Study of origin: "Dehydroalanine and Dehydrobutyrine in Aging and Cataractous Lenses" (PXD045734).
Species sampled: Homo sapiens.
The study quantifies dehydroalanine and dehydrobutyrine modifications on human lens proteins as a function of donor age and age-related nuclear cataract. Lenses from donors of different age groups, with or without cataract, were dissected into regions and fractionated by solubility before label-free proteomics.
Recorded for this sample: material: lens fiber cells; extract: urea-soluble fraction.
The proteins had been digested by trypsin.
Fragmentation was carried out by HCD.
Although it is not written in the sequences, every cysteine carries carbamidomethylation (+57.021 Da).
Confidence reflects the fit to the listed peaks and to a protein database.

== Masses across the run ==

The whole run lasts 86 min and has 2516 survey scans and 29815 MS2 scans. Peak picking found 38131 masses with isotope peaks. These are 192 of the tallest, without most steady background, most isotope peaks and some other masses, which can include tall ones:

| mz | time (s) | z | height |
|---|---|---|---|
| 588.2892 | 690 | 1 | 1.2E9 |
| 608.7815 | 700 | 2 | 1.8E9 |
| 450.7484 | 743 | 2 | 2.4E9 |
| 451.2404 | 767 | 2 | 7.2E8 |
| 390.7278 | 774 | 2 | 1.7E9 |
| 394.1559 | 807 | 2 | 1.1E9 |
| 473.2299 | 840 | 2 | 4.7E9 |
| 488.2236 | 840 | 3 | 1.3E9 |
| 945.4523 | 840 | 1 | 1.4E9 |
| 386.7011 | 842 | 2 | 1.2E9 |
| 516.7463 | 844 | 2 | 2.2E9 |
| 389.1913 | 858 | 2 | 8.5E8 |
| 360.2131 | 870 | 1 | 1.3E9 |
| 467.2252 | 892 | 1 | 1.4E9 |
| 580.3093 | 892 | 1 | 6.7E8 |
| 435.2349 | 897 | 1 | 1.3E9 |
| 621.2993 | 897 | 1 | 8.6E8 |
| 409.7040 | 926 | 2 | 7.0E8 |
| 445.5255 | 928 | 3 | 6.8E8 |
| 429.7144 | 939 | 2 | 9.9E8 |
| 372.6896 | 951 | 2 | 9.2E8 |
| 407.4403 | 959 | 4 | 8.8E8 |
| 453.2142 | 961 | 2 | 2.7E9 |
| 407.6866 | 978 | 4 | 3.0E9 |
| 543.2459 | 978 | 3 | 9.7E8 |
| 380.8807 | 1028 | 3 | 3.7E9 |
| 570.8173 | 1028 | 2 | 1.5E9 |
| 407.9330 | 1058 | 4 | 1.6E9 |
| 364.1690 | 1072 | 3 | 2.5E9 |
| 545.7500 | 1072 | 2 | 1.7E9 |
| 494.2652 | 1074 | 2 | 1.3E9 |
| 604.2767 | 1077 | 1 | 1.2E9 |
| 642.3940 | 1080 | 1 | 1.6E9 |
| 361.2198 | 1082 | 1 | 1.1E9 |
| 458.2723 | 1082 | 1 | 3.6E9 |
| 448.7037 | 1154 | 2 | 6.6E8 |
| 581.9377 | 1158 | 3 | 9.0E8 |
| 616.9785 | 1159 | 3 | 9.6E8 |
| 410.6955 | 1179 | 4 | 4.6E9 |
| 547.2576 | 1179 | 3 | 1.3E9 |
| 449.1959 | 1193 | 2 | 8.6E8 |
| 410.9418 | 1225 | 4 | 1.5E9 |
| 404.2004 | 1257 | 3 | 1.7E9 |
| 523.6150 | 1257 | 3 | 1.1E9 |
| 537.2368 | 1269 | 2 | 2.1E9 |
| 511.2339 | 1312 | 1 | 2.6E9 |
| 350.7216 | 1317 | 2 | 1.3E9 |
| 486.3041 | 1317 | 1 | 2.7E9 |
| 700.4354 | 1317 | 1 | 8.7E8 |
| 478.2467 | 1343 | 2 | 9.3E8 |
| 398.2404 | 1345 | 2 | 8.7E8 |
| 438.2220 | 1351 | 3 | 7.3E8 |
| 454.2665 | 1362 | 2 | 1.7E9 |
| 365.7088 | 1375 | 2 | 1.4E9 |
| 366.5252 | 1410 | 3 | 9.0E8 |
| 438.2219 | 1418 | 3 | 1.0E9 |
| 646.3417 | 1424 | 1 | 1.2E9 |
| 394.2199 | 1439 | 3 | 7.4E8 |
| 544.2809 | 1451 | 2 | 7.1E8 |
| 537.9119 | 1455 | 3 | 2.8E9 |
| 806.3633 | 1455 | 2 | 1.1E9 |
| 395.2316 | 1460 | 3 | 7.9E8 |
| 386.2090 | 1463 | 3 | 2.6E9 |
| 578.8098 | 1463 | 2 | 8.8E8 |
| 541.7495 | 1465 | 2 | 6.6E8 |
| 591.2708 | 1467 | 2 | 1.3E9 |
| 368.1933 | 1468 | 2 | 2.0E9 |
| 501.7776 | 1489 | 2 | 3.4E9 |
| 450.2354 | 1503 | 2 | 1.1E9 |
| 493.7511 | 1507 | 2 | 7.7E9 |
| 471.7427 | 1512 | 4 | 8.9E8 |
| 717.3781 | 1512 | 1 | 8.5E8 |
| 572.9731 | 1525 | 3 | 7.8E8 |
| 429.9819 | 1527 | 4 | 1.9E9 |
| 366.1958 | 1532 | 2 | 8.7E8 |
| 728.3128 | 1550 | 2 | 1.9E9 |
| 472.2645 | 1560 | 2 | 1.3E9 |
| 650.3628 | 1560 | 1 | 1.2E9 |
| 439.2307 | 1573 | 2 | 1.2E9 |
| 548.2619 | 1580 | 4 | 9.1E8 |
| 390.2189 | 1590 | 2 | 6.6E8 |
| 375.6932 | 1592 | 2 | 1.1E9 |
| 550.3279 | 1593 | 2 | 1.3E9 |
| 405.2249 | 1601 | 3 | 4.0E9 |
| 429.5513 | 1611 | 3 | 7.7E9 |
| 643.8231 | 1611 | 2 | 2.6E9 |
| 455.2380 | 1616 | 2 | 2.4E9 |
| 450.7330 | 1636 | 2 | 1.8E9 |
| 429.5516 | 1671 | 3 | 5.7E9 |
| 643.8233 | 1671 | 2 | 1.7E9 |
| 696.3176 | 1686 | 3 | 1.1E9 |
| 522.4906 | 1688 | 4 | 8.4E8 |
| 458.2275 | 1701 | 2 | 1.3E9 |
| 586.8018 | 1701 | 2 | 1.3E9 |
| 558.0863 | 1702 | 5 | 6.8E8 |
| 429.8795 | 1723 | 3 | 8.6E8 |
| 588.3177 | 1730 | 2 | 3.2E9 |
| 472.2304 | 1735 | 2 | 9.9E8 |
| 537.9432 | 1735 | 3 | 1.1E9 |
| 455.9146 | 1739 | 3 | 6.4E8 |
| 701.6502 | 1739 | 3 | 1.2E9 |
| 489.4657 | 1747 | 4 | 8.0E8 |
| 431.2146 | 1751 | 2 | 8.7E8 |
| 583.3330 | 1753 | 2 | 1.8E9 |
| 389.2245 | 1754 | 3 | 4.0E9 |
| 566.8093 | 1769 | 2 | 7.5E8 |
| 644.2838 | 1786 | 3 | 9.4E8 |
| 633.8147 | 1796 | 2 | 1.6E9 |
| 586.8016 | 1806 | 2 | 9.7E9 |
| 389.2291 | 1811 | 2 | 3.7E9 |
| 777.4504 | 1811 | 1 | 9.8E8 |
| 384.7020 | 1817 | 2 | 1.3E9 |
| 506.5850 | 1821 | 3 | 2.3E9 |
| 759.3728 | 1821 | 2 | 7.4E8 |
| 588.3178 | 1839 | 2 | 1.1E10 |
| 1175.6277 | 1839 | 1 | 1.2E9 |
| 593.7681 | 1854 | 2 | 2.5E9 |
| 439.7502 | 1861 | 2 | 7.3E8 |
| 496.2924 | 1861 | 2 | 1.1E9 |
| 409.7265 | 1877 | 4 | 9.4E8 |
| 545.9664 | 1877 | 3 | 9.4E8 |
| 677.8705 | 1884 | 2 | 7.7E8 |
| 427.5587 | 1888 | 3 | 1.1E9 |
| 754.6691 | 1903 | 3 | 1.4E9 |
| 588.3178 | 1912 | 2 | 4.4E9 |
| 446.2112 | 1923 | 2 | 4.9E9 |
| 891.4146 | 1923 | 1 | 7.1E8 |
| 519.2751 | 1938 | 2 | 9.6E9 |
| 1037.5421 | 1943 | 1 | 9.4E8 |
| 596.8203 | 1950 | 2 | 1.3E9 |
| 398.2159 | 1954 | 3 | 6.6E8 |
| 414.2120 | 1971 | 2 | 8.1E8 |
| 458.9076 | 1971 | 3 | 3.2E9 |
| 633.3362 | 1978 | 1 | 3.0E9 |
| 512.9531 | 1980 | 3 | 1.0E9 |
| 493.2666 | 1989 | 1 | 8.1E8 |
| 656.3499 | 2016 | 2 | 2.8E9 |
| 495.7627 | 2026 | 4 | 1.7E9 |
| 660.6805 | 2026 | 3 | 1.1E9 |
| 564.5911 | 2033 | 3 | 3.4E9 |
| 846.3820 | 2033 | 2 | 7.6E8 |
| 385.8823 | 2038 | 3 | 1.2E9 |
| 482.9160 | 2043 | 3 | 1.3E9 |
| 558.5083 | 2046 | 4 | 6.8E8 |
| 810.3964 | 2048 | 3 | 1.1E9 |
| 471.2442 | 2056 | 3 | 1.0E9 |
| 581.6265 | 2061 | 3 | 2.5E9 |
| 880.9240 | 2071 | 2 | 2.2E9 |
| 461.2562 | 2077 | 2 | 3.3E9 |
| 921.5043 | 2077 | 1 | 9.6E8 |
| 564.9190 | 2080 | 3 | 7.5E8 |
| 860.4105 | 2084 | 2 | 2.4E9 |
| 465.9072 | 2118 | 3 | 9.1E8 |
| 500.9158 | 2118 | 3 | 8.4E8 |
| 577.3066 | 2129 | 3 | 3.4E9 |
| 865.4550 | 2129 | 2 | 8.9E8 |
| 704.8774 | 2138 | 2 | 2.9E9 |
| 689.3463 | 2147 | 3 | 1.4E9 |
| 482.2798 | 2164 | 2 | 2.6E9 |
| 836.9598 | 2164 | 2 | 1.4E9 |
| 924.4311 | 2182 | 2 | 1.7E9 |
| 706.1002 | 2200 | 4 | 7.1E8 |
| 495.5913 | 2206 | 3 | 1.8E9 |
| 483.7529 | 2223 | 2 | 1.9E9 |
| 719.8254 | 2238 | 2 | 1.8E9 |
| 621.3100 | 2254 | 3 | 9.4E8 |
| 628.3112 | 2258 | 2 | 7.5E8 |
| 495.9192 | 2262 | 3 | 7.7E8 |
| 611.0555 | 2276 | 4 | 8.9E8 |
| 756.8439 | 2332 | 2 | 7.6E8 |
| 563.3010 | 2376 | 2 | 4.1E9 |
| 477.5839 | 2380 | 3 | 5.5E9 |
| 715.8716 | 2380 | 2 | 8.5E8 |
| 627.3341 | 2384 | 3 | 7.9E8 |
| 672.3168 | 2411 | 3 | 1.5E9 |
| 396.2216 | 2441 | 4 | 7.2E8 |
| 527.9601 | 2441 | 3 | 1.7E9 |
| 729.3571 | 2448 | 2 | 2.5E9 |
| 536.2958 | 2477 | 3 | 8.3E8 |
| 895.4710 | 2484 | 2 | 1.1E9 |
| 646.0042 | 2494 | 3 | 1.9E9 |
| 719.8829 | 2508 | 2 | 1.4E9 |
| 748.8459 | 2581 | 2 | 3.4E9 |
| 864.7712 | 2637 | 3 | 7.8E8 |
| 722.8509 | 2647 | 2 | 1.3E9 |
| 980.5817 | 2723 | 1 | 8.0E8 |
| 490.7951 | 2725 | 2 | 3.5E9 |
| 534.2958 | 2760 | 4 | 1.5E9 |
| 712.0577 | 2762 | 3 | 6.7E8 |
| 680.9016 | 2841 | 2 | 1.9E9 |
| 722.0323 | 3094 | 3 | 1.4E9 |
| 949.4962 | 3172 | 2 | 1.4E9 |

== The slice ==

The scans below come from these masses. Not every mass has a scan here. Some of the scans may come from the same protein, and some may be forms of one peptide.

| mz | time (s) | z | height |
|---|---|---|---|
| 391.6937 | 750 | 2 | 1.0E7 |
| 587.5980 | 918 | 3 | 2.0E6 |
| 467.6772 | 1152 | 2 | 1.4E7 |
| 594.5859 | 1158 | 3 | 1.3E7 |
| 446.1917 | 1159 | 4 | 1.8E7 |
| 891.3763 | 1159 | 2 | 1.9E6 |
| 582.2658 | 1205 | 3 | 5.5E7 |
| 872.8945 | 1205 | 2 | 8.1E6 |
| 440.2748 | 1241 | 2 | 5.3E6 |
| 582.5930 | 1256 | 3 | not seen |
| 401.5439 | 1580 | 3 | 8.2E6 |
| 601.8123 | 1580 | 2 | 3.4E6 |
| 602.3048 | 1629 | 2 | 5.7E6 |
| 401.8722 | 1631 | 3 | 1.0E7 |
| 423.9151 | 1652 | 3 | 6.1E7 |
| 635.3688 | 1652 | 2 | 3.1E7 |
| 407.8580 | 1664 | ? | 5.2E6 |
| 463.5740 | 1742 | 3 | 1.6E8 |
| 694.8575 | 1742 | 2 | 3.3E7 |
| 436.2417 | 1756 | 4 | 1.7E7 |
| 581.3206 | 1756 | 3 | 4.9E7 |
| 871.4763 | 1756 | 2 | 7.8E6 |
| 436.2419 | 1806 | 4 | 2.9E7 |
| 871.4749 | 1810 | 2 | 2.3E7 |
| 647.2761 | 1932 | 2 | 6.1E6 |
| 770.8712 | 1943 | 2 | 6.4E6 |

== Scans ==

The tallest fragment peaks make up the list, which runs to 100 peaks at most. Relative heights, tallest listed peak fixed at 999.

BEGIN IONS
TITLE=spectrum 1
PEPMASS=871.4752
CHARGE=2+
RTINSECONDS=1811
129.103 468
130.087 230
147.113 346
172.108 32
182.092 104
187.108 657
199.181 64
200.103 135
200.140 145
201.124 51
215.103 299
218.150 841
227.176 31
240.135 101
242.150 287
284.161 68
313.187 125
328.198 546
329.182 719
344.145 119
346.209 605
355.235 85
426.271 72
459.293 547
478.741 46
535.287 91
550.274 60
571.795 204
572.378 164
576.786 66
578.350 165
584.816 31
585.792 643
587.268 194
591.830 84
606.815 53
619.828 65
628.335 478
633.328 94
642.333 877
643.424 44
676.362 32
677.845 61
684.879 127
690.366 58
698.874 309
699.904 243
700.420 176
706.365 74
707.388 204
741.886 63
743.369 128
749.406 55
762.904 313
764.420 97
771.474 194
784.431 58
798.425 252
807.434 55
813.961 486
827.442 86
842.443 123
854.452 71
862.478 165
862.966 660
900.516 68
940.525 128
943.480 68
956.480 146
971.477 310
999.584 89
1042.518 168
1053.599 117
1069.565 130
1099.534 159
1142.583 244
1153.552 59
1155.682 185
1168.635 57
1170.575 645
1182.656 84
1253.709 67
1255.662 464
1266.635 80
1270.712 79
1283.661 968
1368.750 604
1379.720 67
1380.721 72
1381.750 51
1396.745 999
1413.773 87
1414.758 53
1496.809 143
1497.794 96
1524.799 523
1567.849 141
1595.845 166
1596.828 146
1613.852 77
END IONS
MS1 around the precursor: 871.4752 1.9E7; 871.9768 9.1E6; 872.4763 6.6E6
Best candidate: DVEKN(+0.98)RVEAGALLQAK - near certain, 99%
Protein: Phakinin (BFSP2, Q13515)
Marked peaks: 129.103 -> y1-H2O; 130.087 -> y1-NH3; 147.113 -> y1; 172.108 -> int QA-CO; 187.108 -> a2; 199.181 -> int LL-CO; 200.103 -> int QA; 200.140 -> y2-H2O; 201.124 -> y2-NH3; 215.103 -> b2; 218.150 -> y2; 227.176 -> int LL; 242.150 -> int LQ; 313.187 -> int LQA; 328.198 -> y3-H2O; 329.182 -> y3-NH3; 344.145 -> b3; 346.209 -> y3; 355.235 -> int LLQ; 426.271 -> int ALLQ; 459.293 -> y4; 550.274 -> b10²⁺; 572.378 -> y5; 576.786 -> b11-H2O²⁺; 578.350 -> y11²⁺; 585.792 -> b11²⁺; 587.268 -> b5; 633.328 -> b12-H2O²⁺; 642.333 -> b12²⁺; 690.366 -> b13-NH3²⁺; 698.874 -> b13²⁺; 699.904 -> y13²⁺; 743.369 -> b6; 762.904 -> b14²⁺; 771.474 -> y8; 798.425 -> b15²⁺; 813.961 -> y15²⁺; 842.443 -> b7; 862.478 -> precursor-H2O²⁺; 862.966 -> precursor-NH3²⁺; 900.516 -> y9; 943.480 -> a8; 971.477 -> b8; 999.584 -> y10; 1042.518 -> b9; 1099.534 -> b10; 1142.583 -> a11; 1153.552 -> b11-NH3; 1155.682 -> y11; 1170.575 -> b11; 1255.662 -> a12; 1266.635 -> b12-NH3; 1270.712 -> y12; 1283.661 -> b12; 1368.750 -> a13; 1379.720 -> b13-NH3; 1380.721 -> b13-NH3 iso1; 1396.745 -> b13; 1496.809 -> a14; 1524.799 -> b14; 1567.849 -> a15; 1595.845 -> b15

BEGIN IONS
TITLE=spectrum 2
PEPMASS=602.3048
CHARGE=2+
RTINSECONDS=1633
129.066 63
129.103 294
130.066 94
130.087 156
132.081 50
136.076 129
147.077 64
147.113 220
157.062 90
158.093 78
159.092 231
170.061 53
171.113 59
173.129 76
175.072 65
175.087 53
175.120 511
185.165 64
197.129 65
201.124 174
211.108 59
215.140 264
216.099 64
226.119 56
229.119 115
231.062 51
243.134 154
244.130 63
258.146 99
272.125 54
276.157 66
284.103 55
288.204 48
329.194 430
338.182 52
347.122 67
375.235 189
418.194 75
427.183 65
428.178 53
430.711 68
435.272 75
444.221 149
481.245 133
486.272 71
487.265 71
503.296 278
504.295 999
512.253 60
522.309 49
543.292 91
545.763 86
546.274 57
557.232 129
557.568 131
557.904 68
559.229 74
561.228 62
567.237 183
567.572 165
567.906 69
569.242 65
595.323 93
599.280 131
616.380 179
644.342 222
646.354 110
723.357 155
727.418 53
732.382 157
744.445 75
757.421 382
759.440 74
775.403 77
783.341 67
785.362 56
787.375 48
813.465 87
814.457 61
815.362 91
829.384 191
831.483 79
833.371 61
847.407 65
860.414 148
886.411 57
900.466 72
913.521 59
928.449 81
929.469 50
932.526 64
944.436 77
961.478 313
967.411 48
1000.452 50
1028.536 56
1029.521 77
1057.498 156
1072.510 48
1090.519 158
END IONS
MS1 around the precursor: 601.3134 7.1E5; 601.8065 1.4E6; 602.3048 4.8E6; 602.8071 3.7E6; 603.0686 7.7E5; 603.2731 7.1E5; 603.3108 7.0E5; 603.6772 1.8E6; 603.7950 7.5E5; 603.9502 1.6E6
Best candidate: IQ(+0.98)WERDVEK - near certain, 99%
Protein: Phakinin (BFSP2, Q13515)
Marked peaks: 129.103 -> y1-H2O; 130.087 -> y1-NH3; 147.113 -> y1; 159.092 -> Imm-W; 215.140 -> a2; 243.134 -> b2; 258.146 -> y2-H2O; 276.157 -> y2; 481.245 -> y7²⁺; 545.763 -> y8²⁺; 646.354 -> y5; 775.403 -> y6; 829.384 -> b6; 900.466 -> a7; 928.449 -> b7; 961.478 -> y7; 1057.498 -> b8; 1072.510 -> y8-H2O; 1090.519 -> y8

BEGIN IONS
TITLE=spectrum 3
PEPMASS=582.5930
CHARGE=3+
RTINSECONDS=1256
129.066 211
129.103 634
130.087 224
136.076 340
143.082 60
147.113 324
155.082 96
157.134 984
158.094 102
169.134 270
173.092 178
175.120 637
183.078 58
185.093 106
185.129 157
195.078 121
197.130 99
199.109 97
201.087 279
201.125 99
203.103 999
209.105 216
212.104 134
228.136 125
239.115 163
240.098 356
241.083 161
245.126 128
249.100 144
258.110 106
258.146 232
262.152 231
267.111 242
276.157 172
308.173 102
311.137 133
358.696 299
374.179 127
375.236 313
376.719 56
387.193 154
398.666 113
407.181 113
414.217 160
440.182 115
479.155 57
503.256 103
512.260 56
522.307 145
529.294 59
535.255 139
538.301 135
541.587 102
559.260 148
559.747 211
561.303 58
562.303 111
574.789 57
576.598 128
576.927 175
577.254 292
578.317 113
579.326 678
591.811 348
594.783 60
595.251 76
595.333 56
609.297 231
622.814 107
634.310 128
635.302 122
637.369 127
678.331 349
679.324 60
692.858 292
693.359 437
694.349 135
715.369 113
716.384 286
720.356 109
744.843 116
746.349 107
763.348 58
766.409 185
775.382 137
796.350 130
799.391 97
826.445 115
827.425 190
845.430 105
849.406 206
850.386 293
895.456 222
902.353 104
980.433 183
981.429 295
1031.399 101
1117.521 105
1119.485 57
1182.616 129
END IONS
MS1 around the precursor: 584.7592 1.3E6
Best candidate: Q(+0.98)QAEVAHMSQ(+0.98)TQEEK - likely, 75% or Q(+0.98)QAEVAHMSQTQ(+0.98)EEK - long shot, 10% or QQ(+0.98)AEVAHMSQ(+0.98)TQEEK - long shot, 10%
The site of the modification is ambiguous.
Protein: Phakinin (BFSP2, Q13515)
Marked peaks under the best match: 129.103 -> y1-H2O; 130.087 -> y1-NH3; 147.113 -> y1; 203.103 -> y3²⁺; 240.098 -> b2-H2O; 241.083 -> b2-NH3; 258.110 -> b2; 258.146 -> y2-H2O; 276.157 -> y2; 308.173 -> int VAH; 311.137 -> b3-H2O; 374.179 -> b7-H2O²⁺; 387.193 -> y3-H2O; 440.182 -> b4-H2O; 559.747 -> y9²⁺; 576.598 -> precursor-H2O³⁺; 576.927 -> precursor-NH3³⁺; 634.310 -> y5; 744.843 -> y13²⁺; 763.348 -> y6; 850.386 -> y7; 981.429 -> y8

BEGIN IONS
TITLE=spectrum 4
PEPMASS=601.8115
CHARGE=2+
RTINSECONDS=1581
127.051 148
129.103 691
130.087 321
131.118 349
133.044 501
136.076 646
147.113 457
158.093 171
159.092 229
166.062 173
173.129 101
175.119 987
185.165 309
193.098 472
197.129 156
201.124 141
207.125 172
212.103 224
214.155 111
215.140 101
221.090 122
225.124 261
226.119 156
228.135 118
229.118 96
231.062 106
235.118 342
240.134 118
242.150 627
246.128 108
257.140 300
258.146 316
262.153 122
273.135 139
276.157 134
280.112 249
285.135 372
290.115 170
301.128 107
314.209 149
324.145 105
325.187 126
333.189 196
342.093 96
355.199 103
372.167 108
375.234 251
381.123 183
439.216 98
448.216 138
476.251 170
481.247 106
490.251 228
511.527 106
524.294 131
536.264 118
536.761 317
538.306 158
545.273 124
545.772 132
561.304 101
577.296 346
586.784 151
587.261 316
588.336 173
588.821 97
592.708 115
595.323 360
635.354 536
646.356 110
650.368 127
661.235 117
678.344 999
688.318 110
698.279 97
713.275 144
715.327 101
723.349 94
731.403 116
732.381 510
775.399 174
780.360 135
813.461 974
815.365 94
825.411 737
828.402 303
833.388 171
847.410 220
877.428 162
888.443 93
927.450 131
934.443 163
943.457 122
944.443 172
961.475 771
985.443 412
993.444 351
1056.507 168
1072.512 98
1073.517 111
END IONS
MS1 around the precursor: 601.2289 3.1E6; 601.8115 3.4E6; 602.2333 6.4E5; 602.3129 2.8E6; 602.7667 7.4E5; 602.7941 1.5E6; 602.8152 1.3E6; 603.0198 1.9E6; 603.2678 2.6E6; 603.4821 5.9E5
Against scan 2, this peptide measures about 0.99 Da lighter. Shared peaks include scan 2's y1, y2, y5, y6, y7 and y7²⁺. Shifted by that mass, divided by the ion's charge: scan 2's b2 to 242.150, b6 to 828.402, b8 to 1056.507, y8²⁺ to 545.273.
Best candidate: IQWERDVEK - near certain, 99%
Protein: Phakinin (BFSP2, Q13515)
Marked peaks: 129.103 -> y1-H2O; 130.087 -> y1-NH3; 147.113 -> y1; 159.092 -> Imm-W; 214.155 -> a2; 225.124 -> b2-NH3; 242.150 -> b2; 258.146 -> y2-H2O; 276.157 -> y2; 481.247 -> y7²⁺; 490.251 -> y4; 536.264 -> y8-H2O²⁺; 536.761 -> y8-NH3²⁺; 545.273 -> y8²⁺; 545.772 -> y8²⁺ iso1; 587.261 -> int WERD; 646.356 -> y5; 775.399 -> y6; 828.402 -> b6; 943.457 -> y7-H2O; 944.443 -> y7-NH3; 961.475 -> y7; 1056.507 -> b8; 1072.512 -> y8-NH3; 1073.517 -> y8-NH3 iso1

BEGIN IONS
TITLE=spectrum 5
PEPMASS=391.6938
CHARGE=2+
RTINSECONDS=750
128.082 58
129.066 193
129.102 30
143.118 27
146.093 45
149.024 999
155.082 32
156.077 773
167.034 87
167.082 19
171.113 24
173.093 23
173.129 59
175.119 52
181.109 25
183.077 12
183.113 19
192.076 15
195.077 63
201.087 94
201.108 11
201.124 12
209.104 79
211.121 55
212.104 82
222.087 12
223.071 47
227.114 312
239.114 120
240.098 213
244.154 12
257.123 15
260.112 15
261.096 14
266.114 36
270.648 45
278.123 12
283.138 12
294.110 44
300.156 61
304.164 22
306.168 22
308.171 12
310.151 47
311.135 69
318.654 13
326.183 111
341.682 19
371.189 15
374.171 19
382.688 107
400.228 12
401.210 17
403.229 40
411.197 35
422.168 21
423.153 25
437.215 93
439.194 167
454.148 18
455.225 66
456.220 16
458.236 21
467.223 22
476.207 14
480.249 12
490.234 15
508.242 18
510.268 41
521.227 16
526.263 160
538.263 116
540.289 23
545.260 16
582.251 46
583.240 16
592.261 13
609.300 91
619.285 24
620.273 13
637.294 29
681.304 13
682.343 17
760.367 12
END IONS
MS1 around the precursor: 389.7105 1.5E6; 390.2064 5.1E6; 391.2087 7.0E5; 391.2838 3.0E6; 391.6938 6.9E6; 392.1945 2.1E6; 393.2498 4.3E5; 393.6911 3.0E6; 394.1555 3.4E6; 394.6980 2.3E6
Best candidate: QQAEVAH - near certain, 99%
Protein: Phakinin (BFSP2, Q13515)
Marked peaks: 143.118 -> int VA-CO; 156.077 -> y1; 171.113 -> int VA; 173.093 -> int AE-CO; 183.077 -> int AE-H2O; 201.087 -> int AE; 209.104 -> y2-H2O; 227.114 -> y2; 239.114 -> b2-H2O; 240.098 -> b2-NH3; 257.123 -> b2; 300.156 -> int AEV; 308.171 -> y3-H2O; 310.151 -> b3-H2O; 311.135 -> b3-NH3; 326.183 -> y3; 382.688 -> precursor-H2O²⁺; 437.215 -> y4-H2O; 439.194 -> b4-H2O; 455.225 -> y4; 526.263 -> y5; 538.263 -> b5-H2O; 609.300 -> b6-H2O; 637.294 -> y6-NH3

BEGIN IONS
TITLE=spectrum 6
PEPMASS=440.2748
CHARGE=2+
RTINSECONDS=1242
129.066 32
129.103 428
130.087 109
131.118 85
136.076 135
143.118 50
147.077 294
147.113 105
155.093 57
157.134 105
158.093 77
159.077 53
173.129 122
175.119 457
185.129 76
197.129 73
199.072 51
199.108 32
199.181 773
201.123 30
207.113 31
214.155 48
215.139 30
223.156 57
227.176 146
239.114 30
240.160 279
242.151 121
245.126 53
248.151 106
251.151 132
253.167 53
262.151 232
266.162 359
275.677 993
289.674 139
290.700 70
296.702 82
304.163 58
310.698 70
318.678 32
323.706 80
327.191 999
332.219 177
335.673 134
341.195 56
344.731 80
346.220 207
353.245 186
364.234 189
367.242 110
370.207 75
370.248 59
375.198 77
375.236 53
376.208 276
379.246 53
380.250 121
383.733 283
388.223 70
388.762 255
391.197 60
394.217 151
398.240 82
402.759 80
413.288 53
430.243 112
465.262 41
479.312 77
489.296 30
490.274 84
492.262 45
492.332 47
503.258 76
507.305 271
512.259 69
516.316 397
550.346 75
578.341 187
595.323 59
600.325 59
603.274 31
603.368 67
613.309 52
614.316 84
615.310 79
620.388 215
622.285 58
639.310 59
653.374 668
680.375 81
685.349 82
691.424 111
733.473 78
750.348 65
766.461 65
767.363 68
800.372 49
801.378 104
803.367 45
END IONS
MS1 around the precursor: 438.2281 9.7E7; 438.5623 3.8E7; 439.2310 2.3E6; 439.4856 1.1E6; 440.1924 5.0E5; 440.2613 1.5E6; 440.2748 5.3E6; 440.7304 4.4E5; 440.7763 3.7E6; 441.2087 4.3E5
Best candidate: LLHKQLAG - near certain, 99%
Protein: Phakinin (BFSP2, Q13515)
Marked peaks: 129.066 -> y2-H2O; 147.077 -> y2; 199.181 -> a2; 227.176 -> b2; 242.151 -> y3-H2O; 310.698 -> b5²⁺; 318.678 -> y6-NH3²⁺; 327.191 -> y6²⁺; 364.234 -> b3; 367.242 -> b6²⁺; 370.207 -> y4-H2O; 370.248 -> int KQL; 379.246 -> int LHK; 383.733 -> y7²⁺; 388.223 -> y4; 394.217 -> int HKQ; 402.759 -> b7²⁺; 492.332 -> b4; 507.305 -> int LHKQ; 516.316 -> y5; 603.368 -> b5-NH3; 620.388 -> b5; 653.374 -> y6; 733.473 -> b6; 766.461 -> y7

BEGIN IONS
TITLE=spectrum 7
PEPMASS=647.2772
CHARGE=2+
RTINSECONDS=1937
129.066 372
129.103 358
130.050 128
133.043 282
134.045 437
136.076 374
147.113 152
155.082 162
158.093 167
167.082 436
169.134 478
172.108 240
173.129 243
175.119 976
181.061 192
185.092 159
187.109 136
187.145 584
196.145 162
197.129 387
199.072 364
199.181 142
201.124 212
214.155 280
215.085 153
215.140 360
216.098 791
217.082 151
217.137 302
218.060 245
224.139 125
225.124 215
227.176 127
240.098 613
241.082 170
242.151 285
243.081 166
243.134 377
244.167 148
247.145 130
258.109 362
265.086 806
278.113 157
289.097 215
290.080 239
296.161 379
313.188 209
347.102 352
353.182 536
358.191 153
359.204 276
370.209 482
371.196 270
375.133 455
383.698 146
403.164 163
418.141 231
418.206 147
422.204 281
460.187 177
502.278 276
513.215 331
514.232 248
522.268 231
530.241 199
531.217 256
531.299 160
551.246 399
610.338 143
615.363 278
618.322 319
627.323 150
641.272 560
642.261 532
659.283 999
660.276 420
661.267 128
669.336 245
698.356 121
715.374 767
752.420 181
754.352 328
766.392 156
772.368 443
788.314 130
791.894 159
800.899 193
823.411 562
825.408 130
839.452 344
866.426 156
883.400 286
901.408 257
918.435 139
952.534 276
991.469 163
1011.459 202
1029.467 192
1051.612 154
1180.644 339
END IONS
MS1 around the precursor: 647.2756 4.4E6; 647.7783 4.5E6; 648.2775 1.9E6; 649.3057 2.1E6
Best candidate: QLAGCELEQMD - near certain, 99%
Protein: Phakinin (BFSP2, Q13515)
Marked peaks: 133.043 -> Imm-C(cam); 134.045 -> y1; 214.155 -> a2; 224.139 -> b2-H2O; 225.124 -> b2-NH3; 242.151 -> b2; 265.086 -> y2; 289.097 -> int AGC; 296.161 -> b3-NH3; 313.188 -> b3; 347.102 -> int GCE; 353.182 -> b4-NH3; 370.209 -> b4; 371.196 -> int LEQ; 375.133 -> y3-H2O; 403.164 -> int CEL; 418.141 -> int AGCE; 460.187 -> int GCEL; 513.215 -> b5-NH3; 530.241 -> b5; 641.272 -> b6-H2O; 642.261 -> b6-NH3; 659.283 -> b6; 754.352 -> b7-H2O; 772.368 -> b7; 883.400 -> b8-H2O; 901.408 -> b8; 1011.459 -> b9-H2O; 1029.467 -> b9

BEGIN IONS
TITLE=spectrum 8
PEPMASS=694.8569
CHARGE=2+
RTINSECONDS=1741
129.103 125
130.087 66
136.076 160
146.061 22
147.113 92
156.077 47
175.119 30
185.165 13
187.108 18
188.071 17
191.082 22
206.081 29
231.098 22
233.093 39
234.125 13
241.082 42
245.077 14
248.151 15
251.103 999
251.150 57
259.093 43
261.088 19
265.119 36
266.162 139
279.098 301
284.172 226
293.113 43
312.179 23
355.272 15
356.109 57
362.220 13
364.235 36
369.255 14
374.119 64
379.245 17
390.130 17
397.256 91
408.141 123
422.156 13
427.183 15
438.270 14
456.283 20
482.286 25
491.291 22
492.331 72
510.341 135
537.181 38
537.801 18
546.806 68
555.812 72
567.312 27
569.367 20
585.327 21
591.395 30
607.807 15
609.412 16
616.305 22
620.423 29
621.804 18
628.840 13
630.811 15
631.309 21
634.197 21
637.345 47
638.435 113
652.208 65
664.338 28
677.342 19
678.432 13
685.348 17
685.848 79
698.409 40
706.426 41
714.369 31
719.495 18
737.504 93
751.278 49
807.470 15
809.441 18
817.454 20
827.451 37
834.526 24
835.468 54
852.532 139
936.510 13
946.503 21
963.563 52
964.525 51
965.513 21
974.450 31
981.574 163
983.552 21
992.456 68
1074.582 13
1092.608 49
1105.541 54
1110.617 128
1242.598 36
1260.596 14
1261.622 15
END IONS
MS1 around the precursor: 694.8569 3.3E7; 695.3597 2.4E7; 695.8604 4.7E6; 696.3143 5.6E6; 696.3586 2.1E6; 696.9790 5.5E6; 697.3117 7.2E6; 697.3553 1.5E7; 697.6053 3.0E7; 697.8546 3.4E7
Best candidate: N(+0.98)YEEDVKLLHK - near certain, 99%
Protein: Phakinin (BFSP2, Q13515)
Marked peaks: 129.103 -> y1-H2O; 130.087 -> y1-NH3; 136.076 -> Imm-Y; 147.113 -> y1; 231.098 -> int EE-CO; 241.082 -> int EE-H2O; 245.077 -> int ED; 251.103 -> a2; 251.150 -> int LH; 259.093 -> int EE; 261.088 -> b2-H2O; 265.119 -> int YE-CO; 266.162 -> y2-H2O; 279.098 -> b2; 284.172 -> y2; 293.113 -> int YE; 355.272 -> int KLL; 356.109 -> int EED-H2O; 364.235 -> int LLH; 369.255 -> y6²⁺; 374.119 -> int EED; 379.245 -> y3-H2O; 390.130 -> b3-H2O; 397.256 -> y3; 408.141 -> b3; 422.156 -> int YEE; 456.283 -> int DVKL; 482.286 -> y8-H2O²⁺; 491.291 -> y8²⁺; 492.331 -> y4-H2O; 510.341 -> y4; 537.181 -> b4; 546.806 -> y9-H2O²⁺; 555.812 -> y9²⁺; 621.804 -> b10²⁺; 634.197 -> b5-H2O; 637.345 -> y10²⁺; 638.435 -> y5; 652.208 -> b5; 685.848 -> precursor-H2O²⁺; 737.504 -> y6; 751.278 -> b6; 834.526 -> y7-H2O; 852.532 -> y7; 963.563 -> y8-H2O; 974.450 -> b8-H2O; 981.574 -> y8; 992.456 -> b8; 1092.608 -> y9-H2O; 1105.541 -> b9; 1110.617 -> y9; 1242.598 -> b10

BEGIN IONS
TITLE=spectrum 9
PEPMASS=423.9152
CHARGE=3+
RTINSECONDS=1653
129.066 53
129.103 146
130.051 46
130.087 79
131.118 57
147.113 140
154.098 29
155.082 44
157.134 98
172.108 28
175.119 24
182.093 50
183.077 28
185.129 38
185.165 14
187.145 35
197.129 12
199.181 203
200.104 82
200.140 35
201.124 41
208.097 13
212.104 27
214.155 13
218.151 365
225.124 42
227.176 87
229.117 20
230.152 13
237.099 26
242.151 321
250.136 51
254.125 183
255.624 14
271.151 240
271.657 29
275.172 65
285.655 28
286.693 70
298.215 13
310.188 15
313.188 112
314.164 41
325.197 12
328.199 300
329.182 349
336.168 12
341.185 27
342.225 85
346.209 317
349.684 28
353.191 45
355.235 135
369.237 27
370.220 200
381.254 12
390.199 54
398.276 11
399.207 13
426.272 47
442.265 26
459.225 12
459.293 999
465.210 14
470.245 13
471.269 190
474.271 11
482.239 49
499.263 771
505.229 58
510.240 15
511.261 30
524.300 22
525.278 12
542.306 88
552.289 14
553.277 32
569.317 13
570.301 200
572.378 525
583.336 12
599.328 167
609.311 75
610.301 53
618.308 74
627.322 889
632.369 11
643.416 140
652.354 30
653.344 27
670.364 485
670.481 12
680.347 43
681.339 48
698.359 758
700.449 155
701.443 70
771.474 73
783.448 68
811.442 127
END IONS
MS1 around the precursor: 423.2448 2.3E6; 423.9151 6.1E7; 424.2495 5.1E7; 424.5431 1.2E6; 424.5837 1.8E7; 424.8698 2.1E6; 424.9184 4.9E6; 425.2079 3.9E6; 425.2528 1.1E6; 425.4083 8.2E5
Compared with scan 1, this peptide measures about 472.21 Da lighter. The peaks in common include scan 1's y1, y2, y3, y4, y5 and y8. Shifted by that mass, divided by the ion's charge: scan 1's b6 to 271.151 (b2 here), b8 to 499.263 (b4 here), b9 to 570.301 (b5 here), b10 to 627.322 (b6 here), b10²⁺ to 314.164 (b6²⁺ here).
Best candidate: NRVEAGALLQAK - near certain, 99%
Protein: Phakinin (BFSP2, Q13515)
Marked peaks: 129.066 -> int AG; 129.103 -> y1-H2O; 130.087 -> y1-NH3; 147.113 -> y1; 157.134 -> int AL-CO; 172.108 -> int QA-CO; 185.129 -> int AL; 199.181 -> int LL-CO; 200.104 -> int QA; 200.140 -> y2-H2O; 201.124 -> y2-NH3; 214.155 -> int LQ-CO; 218.151 -> y2; 227.176 -> int LL; 229.117 -> int VE; 230.152 -> y4²⁺; 242.151 -> int LQ; 250.136 -> b4²⁺; 254.125 -> b2-NH3; 271.151 -> b2; 285.655 -> b5²⁺; 286.693 -> y5²⁺; 298.215 -> int ALL; 313.188 -> int LQA; 314.164 -> b6²⁺; 328.199 -> y3-H2O; 329.182 -> y3-NH3; 342.225 -> a3; 346.209 -> y3; 349.684 -> b7²⁺; 353.191 -> b3-NH3; 355.235 -> int LLQ; 370.220 -> b3; 426.272 -> int ALLQ; 442.265 -> y4-NH3; 459.293 -> y4; 471.269 -> a4; 482.239 -> b4-NH3; 499.263 -> b4; 542.306 -> a5; 552.289 -> b5-H2O; 553.277 -> b5-NH3; 570.301 -> b5; 572.378 -> y5; 599.328 -> a6; 609.311 -> b6-H2O; 610.301 -> b6-NH3; 627.322 -> b6; 643.416 -> y6; 670.364 -> a7; 680.347 -> b7-H2O; 681.339 -> b7-NH3; 698.359 -> b7; 771.474 -> y8; 783.448 -> a8; 811.442 -> b8

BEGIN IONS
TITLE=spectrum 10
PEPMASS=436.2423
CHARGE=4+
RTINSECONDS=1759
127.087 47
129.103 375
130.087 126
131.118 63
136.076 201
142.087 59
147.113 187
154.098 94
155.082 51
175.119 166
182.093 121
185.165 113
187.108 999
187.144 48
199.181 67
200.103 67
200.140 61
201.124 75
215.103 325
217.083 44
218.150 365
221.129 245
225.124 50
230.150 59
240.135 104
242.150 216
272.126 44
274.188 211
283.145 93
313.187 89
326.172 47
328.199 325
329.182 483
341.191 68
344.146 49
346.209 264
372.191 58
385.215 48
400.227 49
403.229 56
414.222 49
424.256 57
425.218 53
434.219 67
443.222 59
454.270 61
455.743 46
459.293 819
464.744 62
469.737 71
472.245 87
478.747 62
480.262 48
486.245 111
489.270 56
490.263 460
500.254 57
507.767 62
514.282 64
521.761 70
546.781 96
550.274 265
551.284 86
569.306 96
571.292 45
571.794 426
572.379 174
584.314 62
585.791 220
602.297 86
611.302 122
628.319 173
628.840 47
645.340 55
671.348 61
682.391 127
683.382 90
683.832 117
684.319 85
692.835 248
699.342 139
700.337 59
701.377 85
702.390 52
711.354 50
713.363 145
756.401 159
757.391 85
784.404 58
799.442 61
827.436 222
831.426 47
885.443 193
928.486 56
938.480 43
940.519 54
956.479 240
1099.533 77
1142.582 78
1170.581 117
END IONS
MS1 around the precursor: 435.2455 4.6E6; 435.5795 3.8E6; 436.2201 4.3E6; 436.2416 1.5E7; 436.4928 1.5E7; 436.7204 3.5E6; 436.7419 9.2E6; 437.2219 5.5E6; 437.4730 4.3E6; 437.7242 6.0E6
The same neutral mass as scan 1, at another charge. Recurring here: scan 1's b10²⁺, b11, b11²⁺, y1, y2, y3, y4 and y5.
Best candidate: DVEKN(+0.98)RVEAGALLQAK - very likely, 95%
Protein: Phakinin (BFSP2, Q13515)
Marked peaks: 129.103 -> y1-H2O; 130.087 -> y1-NH3; 147.113 -> y1; 187.108 -> a2; 200.103 -> int AGA; 200.140 -> y2-H2O; 201.124 -> y2-NH3; 215.103 -> b2; 218.150 -> y2; 230.150 -> y4²⁺; 242.150 -> int GAL; 313.187 -> int LQA; 328.199 -> y3-H2O; 329.182 -> y3-NH3; 344.146 -> b3; 346.209 -> y3; 372.191 -> b6²⁺; 459.293 -> y4; 472.245 -> b4; 486.245 -> b8²⁺; 521.761 -> b9²⁺; 550.274 -> b10²⁺; 572.379 -> y5; 585.791 -> b11²⁺; 1099.533 -> b10; 1142.582 -> a11; 1170.581 -> b11

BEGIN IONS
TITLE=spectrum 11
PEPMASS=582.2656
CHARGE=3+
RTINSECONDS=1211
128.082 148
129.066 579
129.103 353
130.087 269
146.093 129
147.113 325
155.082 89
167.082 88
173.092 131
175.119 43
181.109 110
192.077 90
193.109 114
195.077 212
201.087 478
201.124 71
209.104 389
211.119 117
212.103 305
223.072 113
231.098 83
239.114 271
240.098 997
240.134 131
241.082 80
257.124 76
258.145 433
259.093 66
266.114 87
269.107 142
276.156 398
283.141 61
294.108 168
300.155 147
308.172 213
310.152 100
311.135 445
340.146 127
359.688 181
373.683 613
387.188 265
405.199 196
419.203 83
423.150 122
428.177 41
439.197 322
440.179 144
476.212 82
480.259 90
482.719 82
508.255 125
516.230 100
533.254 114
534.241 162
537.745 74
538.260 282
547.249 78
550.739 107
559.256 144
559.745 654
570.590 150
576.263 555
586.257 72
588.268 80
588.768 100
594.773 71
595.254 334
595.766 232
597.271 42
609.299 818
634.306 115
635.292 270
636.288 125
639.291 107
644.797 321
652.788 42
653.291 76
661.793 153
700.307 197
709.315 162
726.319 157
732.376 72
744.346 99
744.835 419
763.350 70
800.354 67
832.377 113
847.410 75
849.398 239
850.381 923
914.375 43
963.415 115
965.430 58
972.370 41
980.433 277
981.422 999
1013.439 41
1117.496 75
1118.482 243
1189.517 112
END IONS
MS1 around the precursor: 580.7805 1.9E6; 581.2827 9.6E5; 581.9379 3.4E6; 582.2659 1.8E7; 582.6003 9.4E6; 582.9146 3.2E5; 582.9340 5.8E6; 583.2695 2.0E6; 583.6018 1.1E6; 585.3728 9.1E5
Compared with scan 5, this peptide measures about 962.40 Da heavier. Recurring here: scan 5's b2. Moved by the same mass: that scan's y1 to 1118.482 (y9 here), y2 to 1189.517 (y10 here).
Best candidate: QQAEVAHMSQTQ(+0.98)EEK - very likely, 90% or QQAEVAHMSQ(+0.98)TQEEK - long shot, 10%
The site of the modification is ambiguous.
Protein: Phakinin (BFSP2, Q13515)
Marked peaks under the best match: 129.103 -> y1-H2O; 130.087 -> y1-NH3; 147.113 -> y1; 173.092 -> int AE-CO; 181.109 -> int AH-CO; 201.087 -> int AE; 209.104 -> int AH; 231.098 -> int TQ(+0.98); 239.114 -> b2-H2O; 240.098 -> b2-NH3; 241.082 -> int Q(+0.98)E-H2O; 257.124 -> b2; 258.145 -> y2-H2O; 259.093 -> int Q(+0.98)E; 269.107 -> int HM; 276.156 -> y2; 300.155 -> int AEV; 308.172 -> int VAH; 310.152 -> b3-H2O; 311.135 -> b3-NH3; 340.146 -> int AHM; 373.683 -> b7-H2O²⁺; 387.188 -> y3-H2O; 405.199 -> y3; 439.197 -> b4-H2O; 440.179 -> b4-NH3; 482.719 -> b9-H2O²⁺; 516.230 -> y4-H2O; 534.241 -> y4; 538.260 -> b5-H2O; 550.739 -> y9-H2O²⁺; 559.745 -> y9²⁺; 576.263 -> precursor-H2O³⁺; 586.257 -> y10-H2O²⁺; 597.271 -> b11-H2O²⁺; 609.299 -> b6-H2O; 635.292 -> y5; 636.288 -> y11-NH3²⁺; 644.797 -> y11²⁺; 661.793 -> b12-H2O²⁺; 700.307 -> y12-H2O²⁺; 709.315 -> y12²⁺; 726.319 -> b13-H2O²⁺; 744.835 -> y13²⁺; 763.350 -> y6; 800.354 -> y14-NH3²⁺; 832.377 -> y7-H2O; 850.381 -> y7; 963.415 -> y8-H2O; 981.422 -> y8; 1118.482 -> y9; 1189.517 -> y10

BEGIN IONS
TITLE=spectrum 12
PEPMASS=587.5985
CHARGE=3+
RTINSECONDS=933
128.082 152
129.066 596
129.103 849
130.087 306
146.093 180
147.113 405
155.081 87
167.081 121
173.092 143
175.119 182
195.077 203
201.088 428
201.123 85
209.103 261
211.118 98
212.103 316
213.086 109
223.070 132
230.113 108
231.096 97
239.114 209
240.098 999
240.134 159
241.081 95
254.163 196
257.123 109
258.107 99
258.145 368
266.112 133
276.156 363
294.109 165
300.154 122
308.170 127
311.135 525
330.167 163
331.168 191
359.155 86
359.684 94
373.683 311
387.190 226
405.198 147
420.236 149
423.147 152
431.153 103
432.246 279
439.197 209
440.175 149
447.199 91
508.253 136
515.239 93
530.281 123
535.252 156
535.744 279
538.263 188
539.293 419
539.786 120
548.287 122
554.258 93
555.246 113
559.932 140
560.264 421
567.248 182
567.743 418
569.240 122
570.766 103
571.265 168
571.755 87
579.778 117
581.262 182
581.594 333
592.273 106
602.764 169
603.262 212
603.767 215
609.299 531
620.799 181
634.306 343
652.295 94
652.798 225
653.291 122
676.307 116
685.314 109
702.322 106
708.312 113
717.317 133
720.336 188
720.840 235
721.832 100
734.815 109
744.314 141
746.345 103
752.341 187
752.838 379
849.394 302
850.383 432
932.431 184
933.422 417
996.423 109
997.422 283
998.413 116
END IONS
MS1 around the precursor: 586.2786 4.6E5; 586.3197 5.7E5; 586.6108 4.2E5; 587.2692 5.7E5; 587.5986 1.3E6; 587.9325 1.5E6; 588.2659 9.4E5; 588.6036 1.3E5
Relative to scan 11, this peptide measures about 16.00 Da heavier. Recurring here: scan 11's b2, y1, y2, y3 and y7. Shifted by that mass, divided by the ion's charge: scan 11's y8 to 997.422, y9²⁺ to 567.743, y11²⁺ to 652.798, y12²⁺ to 717.317, y13²⁺ to 752.838.
Best candidate: QQAEVAHM(+15.99)SQ(+0.98)TQEEK - very likely, 95%
Protein: Phakinin (BFSP2, Q13515)
Marked peaks: 129.103 -> y1-H2O; 130.087 -> y1-NH3; 147.113 -> y1; 173.092 -> int AE-CO; 201.088 -> int AE; 209.103 -> int AH; 212.103 -> int TQ-H2O; 213.086 -> int Q(+0.98)T-H2O; 230.113 -> int TQ; 231.096 -> int Q(+0.98)T; 239.114 -> b2-H2O; 240.098 -> b2-NH3; 257.123 -> b2; 258.107 -> int QE; 258.145 -> y2-H2O; 276.156 -> y2; 300.154 -> int AEV; 311.135 -> b3-NH3; 373.683 -> b7-H2O²⁺; 387.190 -> y3-H2O; 405.198 -> y3; 439.197 -> b4-H2O; 440.175 -> b4-NH3; 447.199 -> b8-H2O²⁺; 535.744 -> y9-CH4SO²⁺; 538.263 -> b5-H2O; 555.246 -> b10-H2O²⁺; 567.743 -> y9²⁺; 571.265 -> y10-CH4SO²⁺; 581.594 -> precursor-H2O³⁺; 603.262 -> y10²⁺; 603.767 -> y10²⁺ iso1; 609.299 -> b6-H2O; 620.799 -> y11-CH4SO²⁺; 634.306 -> y5; 652.798 -> y11²⁺; 685.314 -> y12-CH4SO²⁺; 708.312 -> y12-H2O²⁺; 717.317 -> y12²⁺; 720.840 -> y13-CH4SO²⁺; 734.815 -> b13-NH3²⁺; 744.314 -> y13-NH3²⁺; 752.838 -> y13²⁺; 850.383 -> y7; 933.422 -> y8-CH4SO; 997.422 -> y8

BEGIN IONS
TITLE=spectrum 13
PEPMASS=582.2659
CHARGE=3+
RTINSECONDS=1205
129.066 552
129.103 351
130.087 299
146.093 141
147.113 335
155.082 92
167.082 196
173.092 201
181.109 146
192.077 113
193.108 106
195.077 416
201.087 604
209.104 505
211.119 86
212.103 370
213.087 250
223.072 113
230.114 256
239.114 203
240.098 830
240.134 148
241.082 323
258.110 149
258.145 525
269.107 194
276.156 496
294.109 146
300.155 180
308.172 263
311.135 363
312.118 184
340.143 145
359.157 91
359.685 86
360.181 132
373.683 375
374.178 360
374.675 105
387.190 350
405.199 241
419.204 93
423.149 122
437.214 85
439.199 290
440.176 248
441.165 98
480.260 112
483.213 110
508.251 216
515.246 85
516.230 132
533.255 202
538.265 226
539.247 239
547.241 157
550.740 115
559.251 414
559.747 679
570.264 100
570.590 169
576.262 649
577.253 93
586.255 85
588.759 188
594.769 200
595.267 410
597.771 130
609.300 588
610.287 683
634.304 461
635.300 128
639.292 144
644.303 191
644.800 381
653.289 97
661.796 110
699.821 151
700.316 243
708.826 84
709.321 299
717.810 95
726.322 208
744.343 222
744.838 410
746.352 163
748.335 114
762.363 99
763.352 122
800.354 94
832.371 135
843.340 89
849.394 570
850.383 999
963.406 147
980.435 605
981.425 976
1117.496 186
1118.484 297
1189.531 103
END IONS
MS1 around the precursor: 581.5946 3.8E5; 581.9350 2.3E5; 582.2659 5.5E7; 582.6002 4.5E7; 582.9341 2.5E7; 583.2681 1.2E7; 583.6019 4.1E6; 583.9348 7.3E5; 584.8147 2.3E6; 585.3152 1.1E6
The same precursor as scan 11 and at about the same time. A modification may sit on another residue here, which would move the fragments between the two sites. Recurring here: that scan's y7, y8, y9, y9²⁺, y10, y11²⁺, y12²⁺ and y13²⁺.
Best candidate: QQAEVAHMSQ(+0.98)TQEEK - very likely, 95%
Protein: Phakinin (BFSP2, Q13515)
Marked peaks: 129.103 -> y1-H2O; 130.087 -> y1-NH3; 147.113 -> y1; 173.092 -> int AE-CO; 181.109 -> int AH-CO; 201.087 -> int AE; 209.104 -> int AH; 212.103 -> int TQ-H2O; 230.114 -> int TQ; 239.114 -> b2-H2O; 240.098 -> b2-NH3; 258.110 -> int QE; 258.145 -> y2-H2O; 269.107 -> int HM; 276.156 -> y2; 300.155 -> int AEV; 308.172 -> int VAH; 311.135 -> b3-NH3; 340.143 -> int AHM; 359.157 -> int Q(+0.98)TQ; 373.683 -> b7-H2O²⁺; 374.178 -> b7-NH3²⁺; 387.190 -> y3-H2O; 405.199 -> y3; 437.214 -> int EVAH; 439.199 -> b4-H2O; 440.176 -> b4-NH3; 483.213 -> b9-NH3²⁺; 515.246 -> y4-H2O; 516.230 -> y4-NH3; 533.255 -> y4; 538.265 -> b5-H2O; 539.247 -> b5-NH3; 547.241 -> b10-H2O²⁺; 550.740 -> y9-H2O²⁺; 559.747 -> y9²⁺; 576.262 -> precursor-H2O³⁺; 586.255 -> y10-H2O²⁺; 595.267 -> y10²⁺; 597.771 -> b11-H2O²⁺; 609.300 -> b6-H2O; 610.287 -> b6-NH3; 634.304 -> y5; 644.800 -> y11²⁺; 661.796 -> b12-H2O²⁺; 700.316 -> y12-H2O²⁺; 709.321 -> y12²⁺; 726.322 -> b13-H2O²⁺; 744.838 -> y13²⁺; 746.352 -> b7-H2O; 763.352 -> y6; 800.354 -> y14-NH3²⁺; 832.371 -> y7-H2O; 850.383 -> y7; 963.406 -> y8-H2O; 981.425 -> y8; 1118.484 -> y9; 1189.531 -> y10

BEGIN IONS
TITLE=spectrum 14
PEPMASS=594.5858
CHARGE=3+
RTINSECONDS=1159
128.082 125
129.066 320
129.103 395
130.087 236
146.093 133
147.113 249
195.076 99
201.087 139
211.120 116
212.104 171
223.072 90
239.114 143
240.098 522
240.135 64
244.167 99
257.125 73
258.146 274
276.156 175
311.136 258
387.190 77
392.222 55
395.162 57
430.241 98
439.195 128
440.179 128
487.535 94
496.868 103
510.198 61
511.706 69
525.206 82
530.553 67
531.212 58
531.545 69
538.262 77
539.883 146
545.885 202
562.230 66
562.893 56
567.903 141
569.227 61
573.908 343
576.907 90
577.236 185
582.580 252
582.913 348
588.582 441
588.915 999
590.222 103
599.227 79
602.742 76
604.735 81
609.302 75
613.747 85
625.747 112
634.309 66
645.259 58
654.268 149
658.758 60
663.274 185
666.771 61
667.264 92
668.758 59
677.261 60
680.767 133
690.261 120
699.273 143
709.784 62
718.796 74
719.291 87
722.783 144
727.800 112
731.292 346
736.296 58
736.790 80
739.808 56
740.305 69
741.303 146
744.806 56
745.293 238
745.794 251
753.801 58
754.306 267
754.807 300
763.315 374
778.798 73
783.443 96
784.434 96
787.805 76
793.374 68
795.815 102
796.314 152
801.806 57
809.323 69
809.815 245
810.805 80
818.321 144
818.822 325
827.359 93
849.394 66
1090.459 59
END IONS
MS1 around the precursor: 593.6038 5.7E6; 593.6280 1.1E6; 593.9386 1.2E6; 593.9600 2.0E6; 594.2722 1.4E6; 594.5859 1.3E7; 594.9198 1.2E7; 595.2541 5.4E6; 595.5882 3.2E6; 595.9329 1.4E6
Best candidate: not identified

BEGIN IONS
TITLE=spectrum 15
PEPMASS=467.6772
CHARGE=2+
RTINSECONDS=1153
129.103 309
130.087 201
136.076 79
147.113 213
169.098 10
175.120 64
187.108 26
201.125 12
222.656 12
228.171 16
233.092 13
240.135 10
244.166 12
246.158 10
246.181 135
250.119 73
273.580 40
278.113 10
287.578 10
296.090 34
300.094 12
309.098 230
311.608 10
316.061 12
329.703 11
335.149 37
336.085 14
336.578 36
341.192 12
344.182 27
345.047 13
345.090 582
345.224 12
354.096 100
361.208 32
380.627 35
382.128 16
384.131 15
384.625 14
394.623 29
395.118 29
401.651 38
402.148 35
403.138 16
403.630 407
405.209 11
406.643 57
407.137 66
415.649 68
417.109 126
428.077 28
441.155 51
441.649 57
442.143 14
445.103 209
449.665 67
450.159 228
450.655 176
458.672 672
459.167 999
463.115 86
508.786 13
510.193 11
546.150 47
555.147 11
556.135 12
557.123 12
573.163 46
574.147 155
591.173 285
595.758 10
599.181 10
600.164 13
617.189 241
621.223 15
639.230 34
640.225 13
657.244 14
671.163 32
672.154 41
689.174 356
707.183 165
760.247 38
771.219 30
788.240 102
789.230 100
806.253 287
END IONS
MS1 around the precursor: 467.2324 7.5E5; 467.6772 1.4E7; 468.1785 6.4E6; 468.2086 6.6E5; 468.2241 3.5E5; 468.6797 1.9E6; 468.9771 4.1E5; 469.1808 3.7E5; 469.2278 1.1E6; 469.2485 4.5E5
Best candidate: NYEEDVK and a calcium ion in place of two protons (+37.947 Da), position not fixed by the fragments - very likely, 90%
Protein: Phakinin (BFSP2, Q13515)
Marked peaks: 129.103 -> y1-H2O; 130.087 -> y1-NH3; 136.076 -> Imm-Y; 147.113 -> y1; 228.171 -> y2-H2O; 246.181 -> y2; 250.119 -> a2; 278.113 -> b2; 344.182 -> y3-NH3; 361.208 -> y3; 401.651 -> y6-H2O²⁺; 417.109 -> a3; 428.077 -> b3-NH3; 445.103 -> b3; 458.672 -> precursor-H2O²⁺; 459.167 -> precursor-NH3²⁺; 546.150 -> a4; 556.135 -> b4-H2O; 557.123 -> b4-NH3; 574.147 -> b4; 639.230 -> y5-H2O; 657.244 -> y5; 671.163 -> b5-H2O; 689.174 -> b5; 760.247 -> a6; 771.219 -> b6-NH3; 788.240 -> b6

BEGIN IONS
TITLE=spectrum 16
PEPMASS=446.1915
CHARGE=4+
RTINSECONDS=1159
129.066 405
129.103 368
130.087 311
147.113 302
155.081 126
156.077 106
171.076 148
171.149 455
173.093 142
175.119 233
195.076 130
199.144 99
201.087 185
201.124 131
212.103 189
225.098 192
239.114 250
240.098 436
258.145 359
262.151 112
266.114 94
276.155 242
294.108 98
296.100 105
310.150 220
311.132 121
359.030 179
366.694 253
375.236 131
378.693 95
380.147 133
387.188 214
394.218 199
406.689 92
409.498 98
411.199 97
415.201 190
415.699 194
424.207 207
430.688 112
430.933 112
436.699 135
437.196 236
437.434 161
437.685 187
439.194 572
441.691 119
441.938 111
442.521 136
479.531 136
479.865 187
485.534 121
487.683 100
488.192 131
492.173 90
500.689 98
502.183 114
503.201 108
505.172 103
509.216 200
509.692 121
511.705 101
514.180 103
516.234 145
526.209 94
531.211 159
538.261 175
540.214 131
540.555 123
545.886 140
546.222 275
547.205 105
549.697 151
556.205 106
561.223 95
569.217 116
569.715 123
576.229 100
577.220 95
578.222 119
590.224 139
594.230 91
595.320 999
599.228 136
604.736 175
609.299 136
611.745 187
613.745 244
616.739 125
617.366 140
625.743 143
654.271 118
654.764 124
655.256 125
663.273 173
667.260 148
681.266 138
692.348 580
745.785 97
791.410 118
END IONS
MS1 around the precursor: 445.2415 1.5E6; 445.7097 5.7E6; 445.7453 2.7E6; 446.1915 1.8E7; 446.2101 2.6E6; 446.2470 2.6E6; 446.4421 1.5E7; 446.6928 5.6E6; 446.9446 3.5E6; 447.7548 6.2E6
Relative to scan 13, the neutral mass is about 36.96 Da heavier. The peaks in common include scan 13's y1 and y2. Moved by the same mass, divided by the ion's charge: that scan's y9²⁺ to 578.222, y10²⁺ to 613.745, y11²⁺ to 663.273.
Best candidate: QQAEVAHMSQTQEEK and a calcium ion in place of two protons (+37.947 Da), position not fixed by the fragments - very likely, 90%
Protein: Phakinin (BFSP2, Q13515)
Marked peaks: 129.103 -> y1-H2O; 130.087 -> y1-NH3; 147.113 -> y1; 239.114 -> b2-H2O; 240.098 -> b2-NH3; 258.145 -> y2-H2O; 276.155 -> y2; 310.150 -> b3-H2O; 311.132 -> b3-NH3; 409.498 -> y10³⁺; 439.194 -> b4-H2O; 441.691 -> precursor-H2O⁴⁺; 441.938 -> precursor-NH3⁴⁺; 442.521 -> y11³⁺; 485.534 -> y12³⁺; 500.689 -> y8-H2O²⁺; 509.216 -> y13³⁺; 509.692 -> y8²⁺; 538.261 -> b5-H2O; 569.217 -> y9-H2O²⁺; 569.715 -> y9-NH3²⁺; 578.222 -> y9²⁺; 604.736 -> y10-H2O²⁺; 609.299 -> b6-H2O; 613.745 -> y10²⁺; 654.271 -> y11-H2O²⁺; 654.764 -> y11-NH3²⁺; 663.273 -> y11²⁺

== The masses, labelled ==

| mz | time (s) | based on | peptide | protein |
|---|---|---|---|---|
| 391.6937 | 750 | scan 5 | QQAEVAH | BFSP2 |
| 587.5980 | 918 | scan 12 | QQAEVAHM(+15.99)SQ(+0.98)TQEEK | BFSP2 |
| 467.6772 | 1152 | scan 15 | NYEEDVK with a calcium ion in place of two protons (+37.947 Da); the site is not settled | BFSP2 |
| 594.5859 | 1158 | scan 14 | not assigned | - |
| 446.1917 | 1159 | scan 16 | QQAEVAHMSQTQEEK with a calcium ion in place of two protons (+37.947 Da); the site is not settled | BFSP2 |
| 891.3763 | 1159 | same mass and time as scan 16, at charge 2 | QQAEVAHMSQTQEEK + a calcium ion in place of two protons (+37.947 Da) (site open) | BFSP2 |
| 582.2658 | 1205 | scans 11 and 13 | QQAEVAHMSQ(+0.98)TQEEK | BFSP2 |
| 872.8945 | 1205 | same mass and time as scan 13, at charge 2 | QQAEVAHMSQ(+0.98)TQEEK | BFSP2 |
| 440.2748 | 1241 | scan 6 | LLHKQLAG | BFSP2 |
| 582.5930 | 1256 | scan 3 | Q(+0.98)QAEVAHMSQ(+0.98)TQEEK (site uncertain) | BFSP2 |
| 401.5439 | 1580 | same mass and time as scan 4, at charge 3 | IQWERDVEK | BFSP2 |
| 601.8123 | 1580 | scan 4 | IQWERDVEK | BFSP2 |
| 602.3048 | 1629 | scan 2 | IQ(+0.98)WERDVEK | BFSP2 |
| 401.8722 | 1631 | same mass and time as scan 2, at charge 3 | IQ(+0.98)WERDVEK | BFSP2 |
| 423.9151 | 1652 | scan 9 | NRVEAGALLQAK | BFSP2 |
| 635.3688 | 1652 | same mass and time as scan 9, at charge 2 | NRVEAGALLQAK | BFSP2 |
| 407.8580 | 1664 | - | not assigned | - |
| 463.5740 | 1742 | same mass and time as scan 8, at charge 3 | N(+0.98)YEEDVKLLHK | BFSP2 |
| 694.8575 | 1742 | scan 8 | N(+0.98)YEEDVKLLHK | BFSP2 |
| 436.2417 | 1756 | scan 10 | DVEKN(+0.98)RVEAGALLQAK | BFSP2 |
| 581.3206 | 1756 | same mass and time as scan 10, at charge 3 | DVEKN(+0.98)RVEAGALLQAK | BFSP2 |
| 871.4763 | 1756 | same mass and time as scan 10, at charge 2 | DVEKN(+0.98)RVEAGALLQAK | BFSP2 |
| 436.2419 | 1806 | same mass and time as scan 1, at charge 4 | DVEKN(+0.98)RVEAGALLQAK | BFSP2 |
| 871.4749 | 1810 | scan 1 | DVEKN(+0.98)RVEAGALLQAK | BFSP2 |
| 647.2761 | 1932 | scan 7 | QLAGCELEQMD | BFSP2 |
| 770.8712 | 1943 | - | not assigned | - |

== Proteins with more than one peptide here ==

- Scans 1, 2, 3, 4, 5, 6, 7, 8, 9, 10, 11, 12, 13, 15 and 16: 9 peptides of Phakinin (BFSP2, Q13515). These scans cover residues 240-261 and 277-312 of its 415 residues.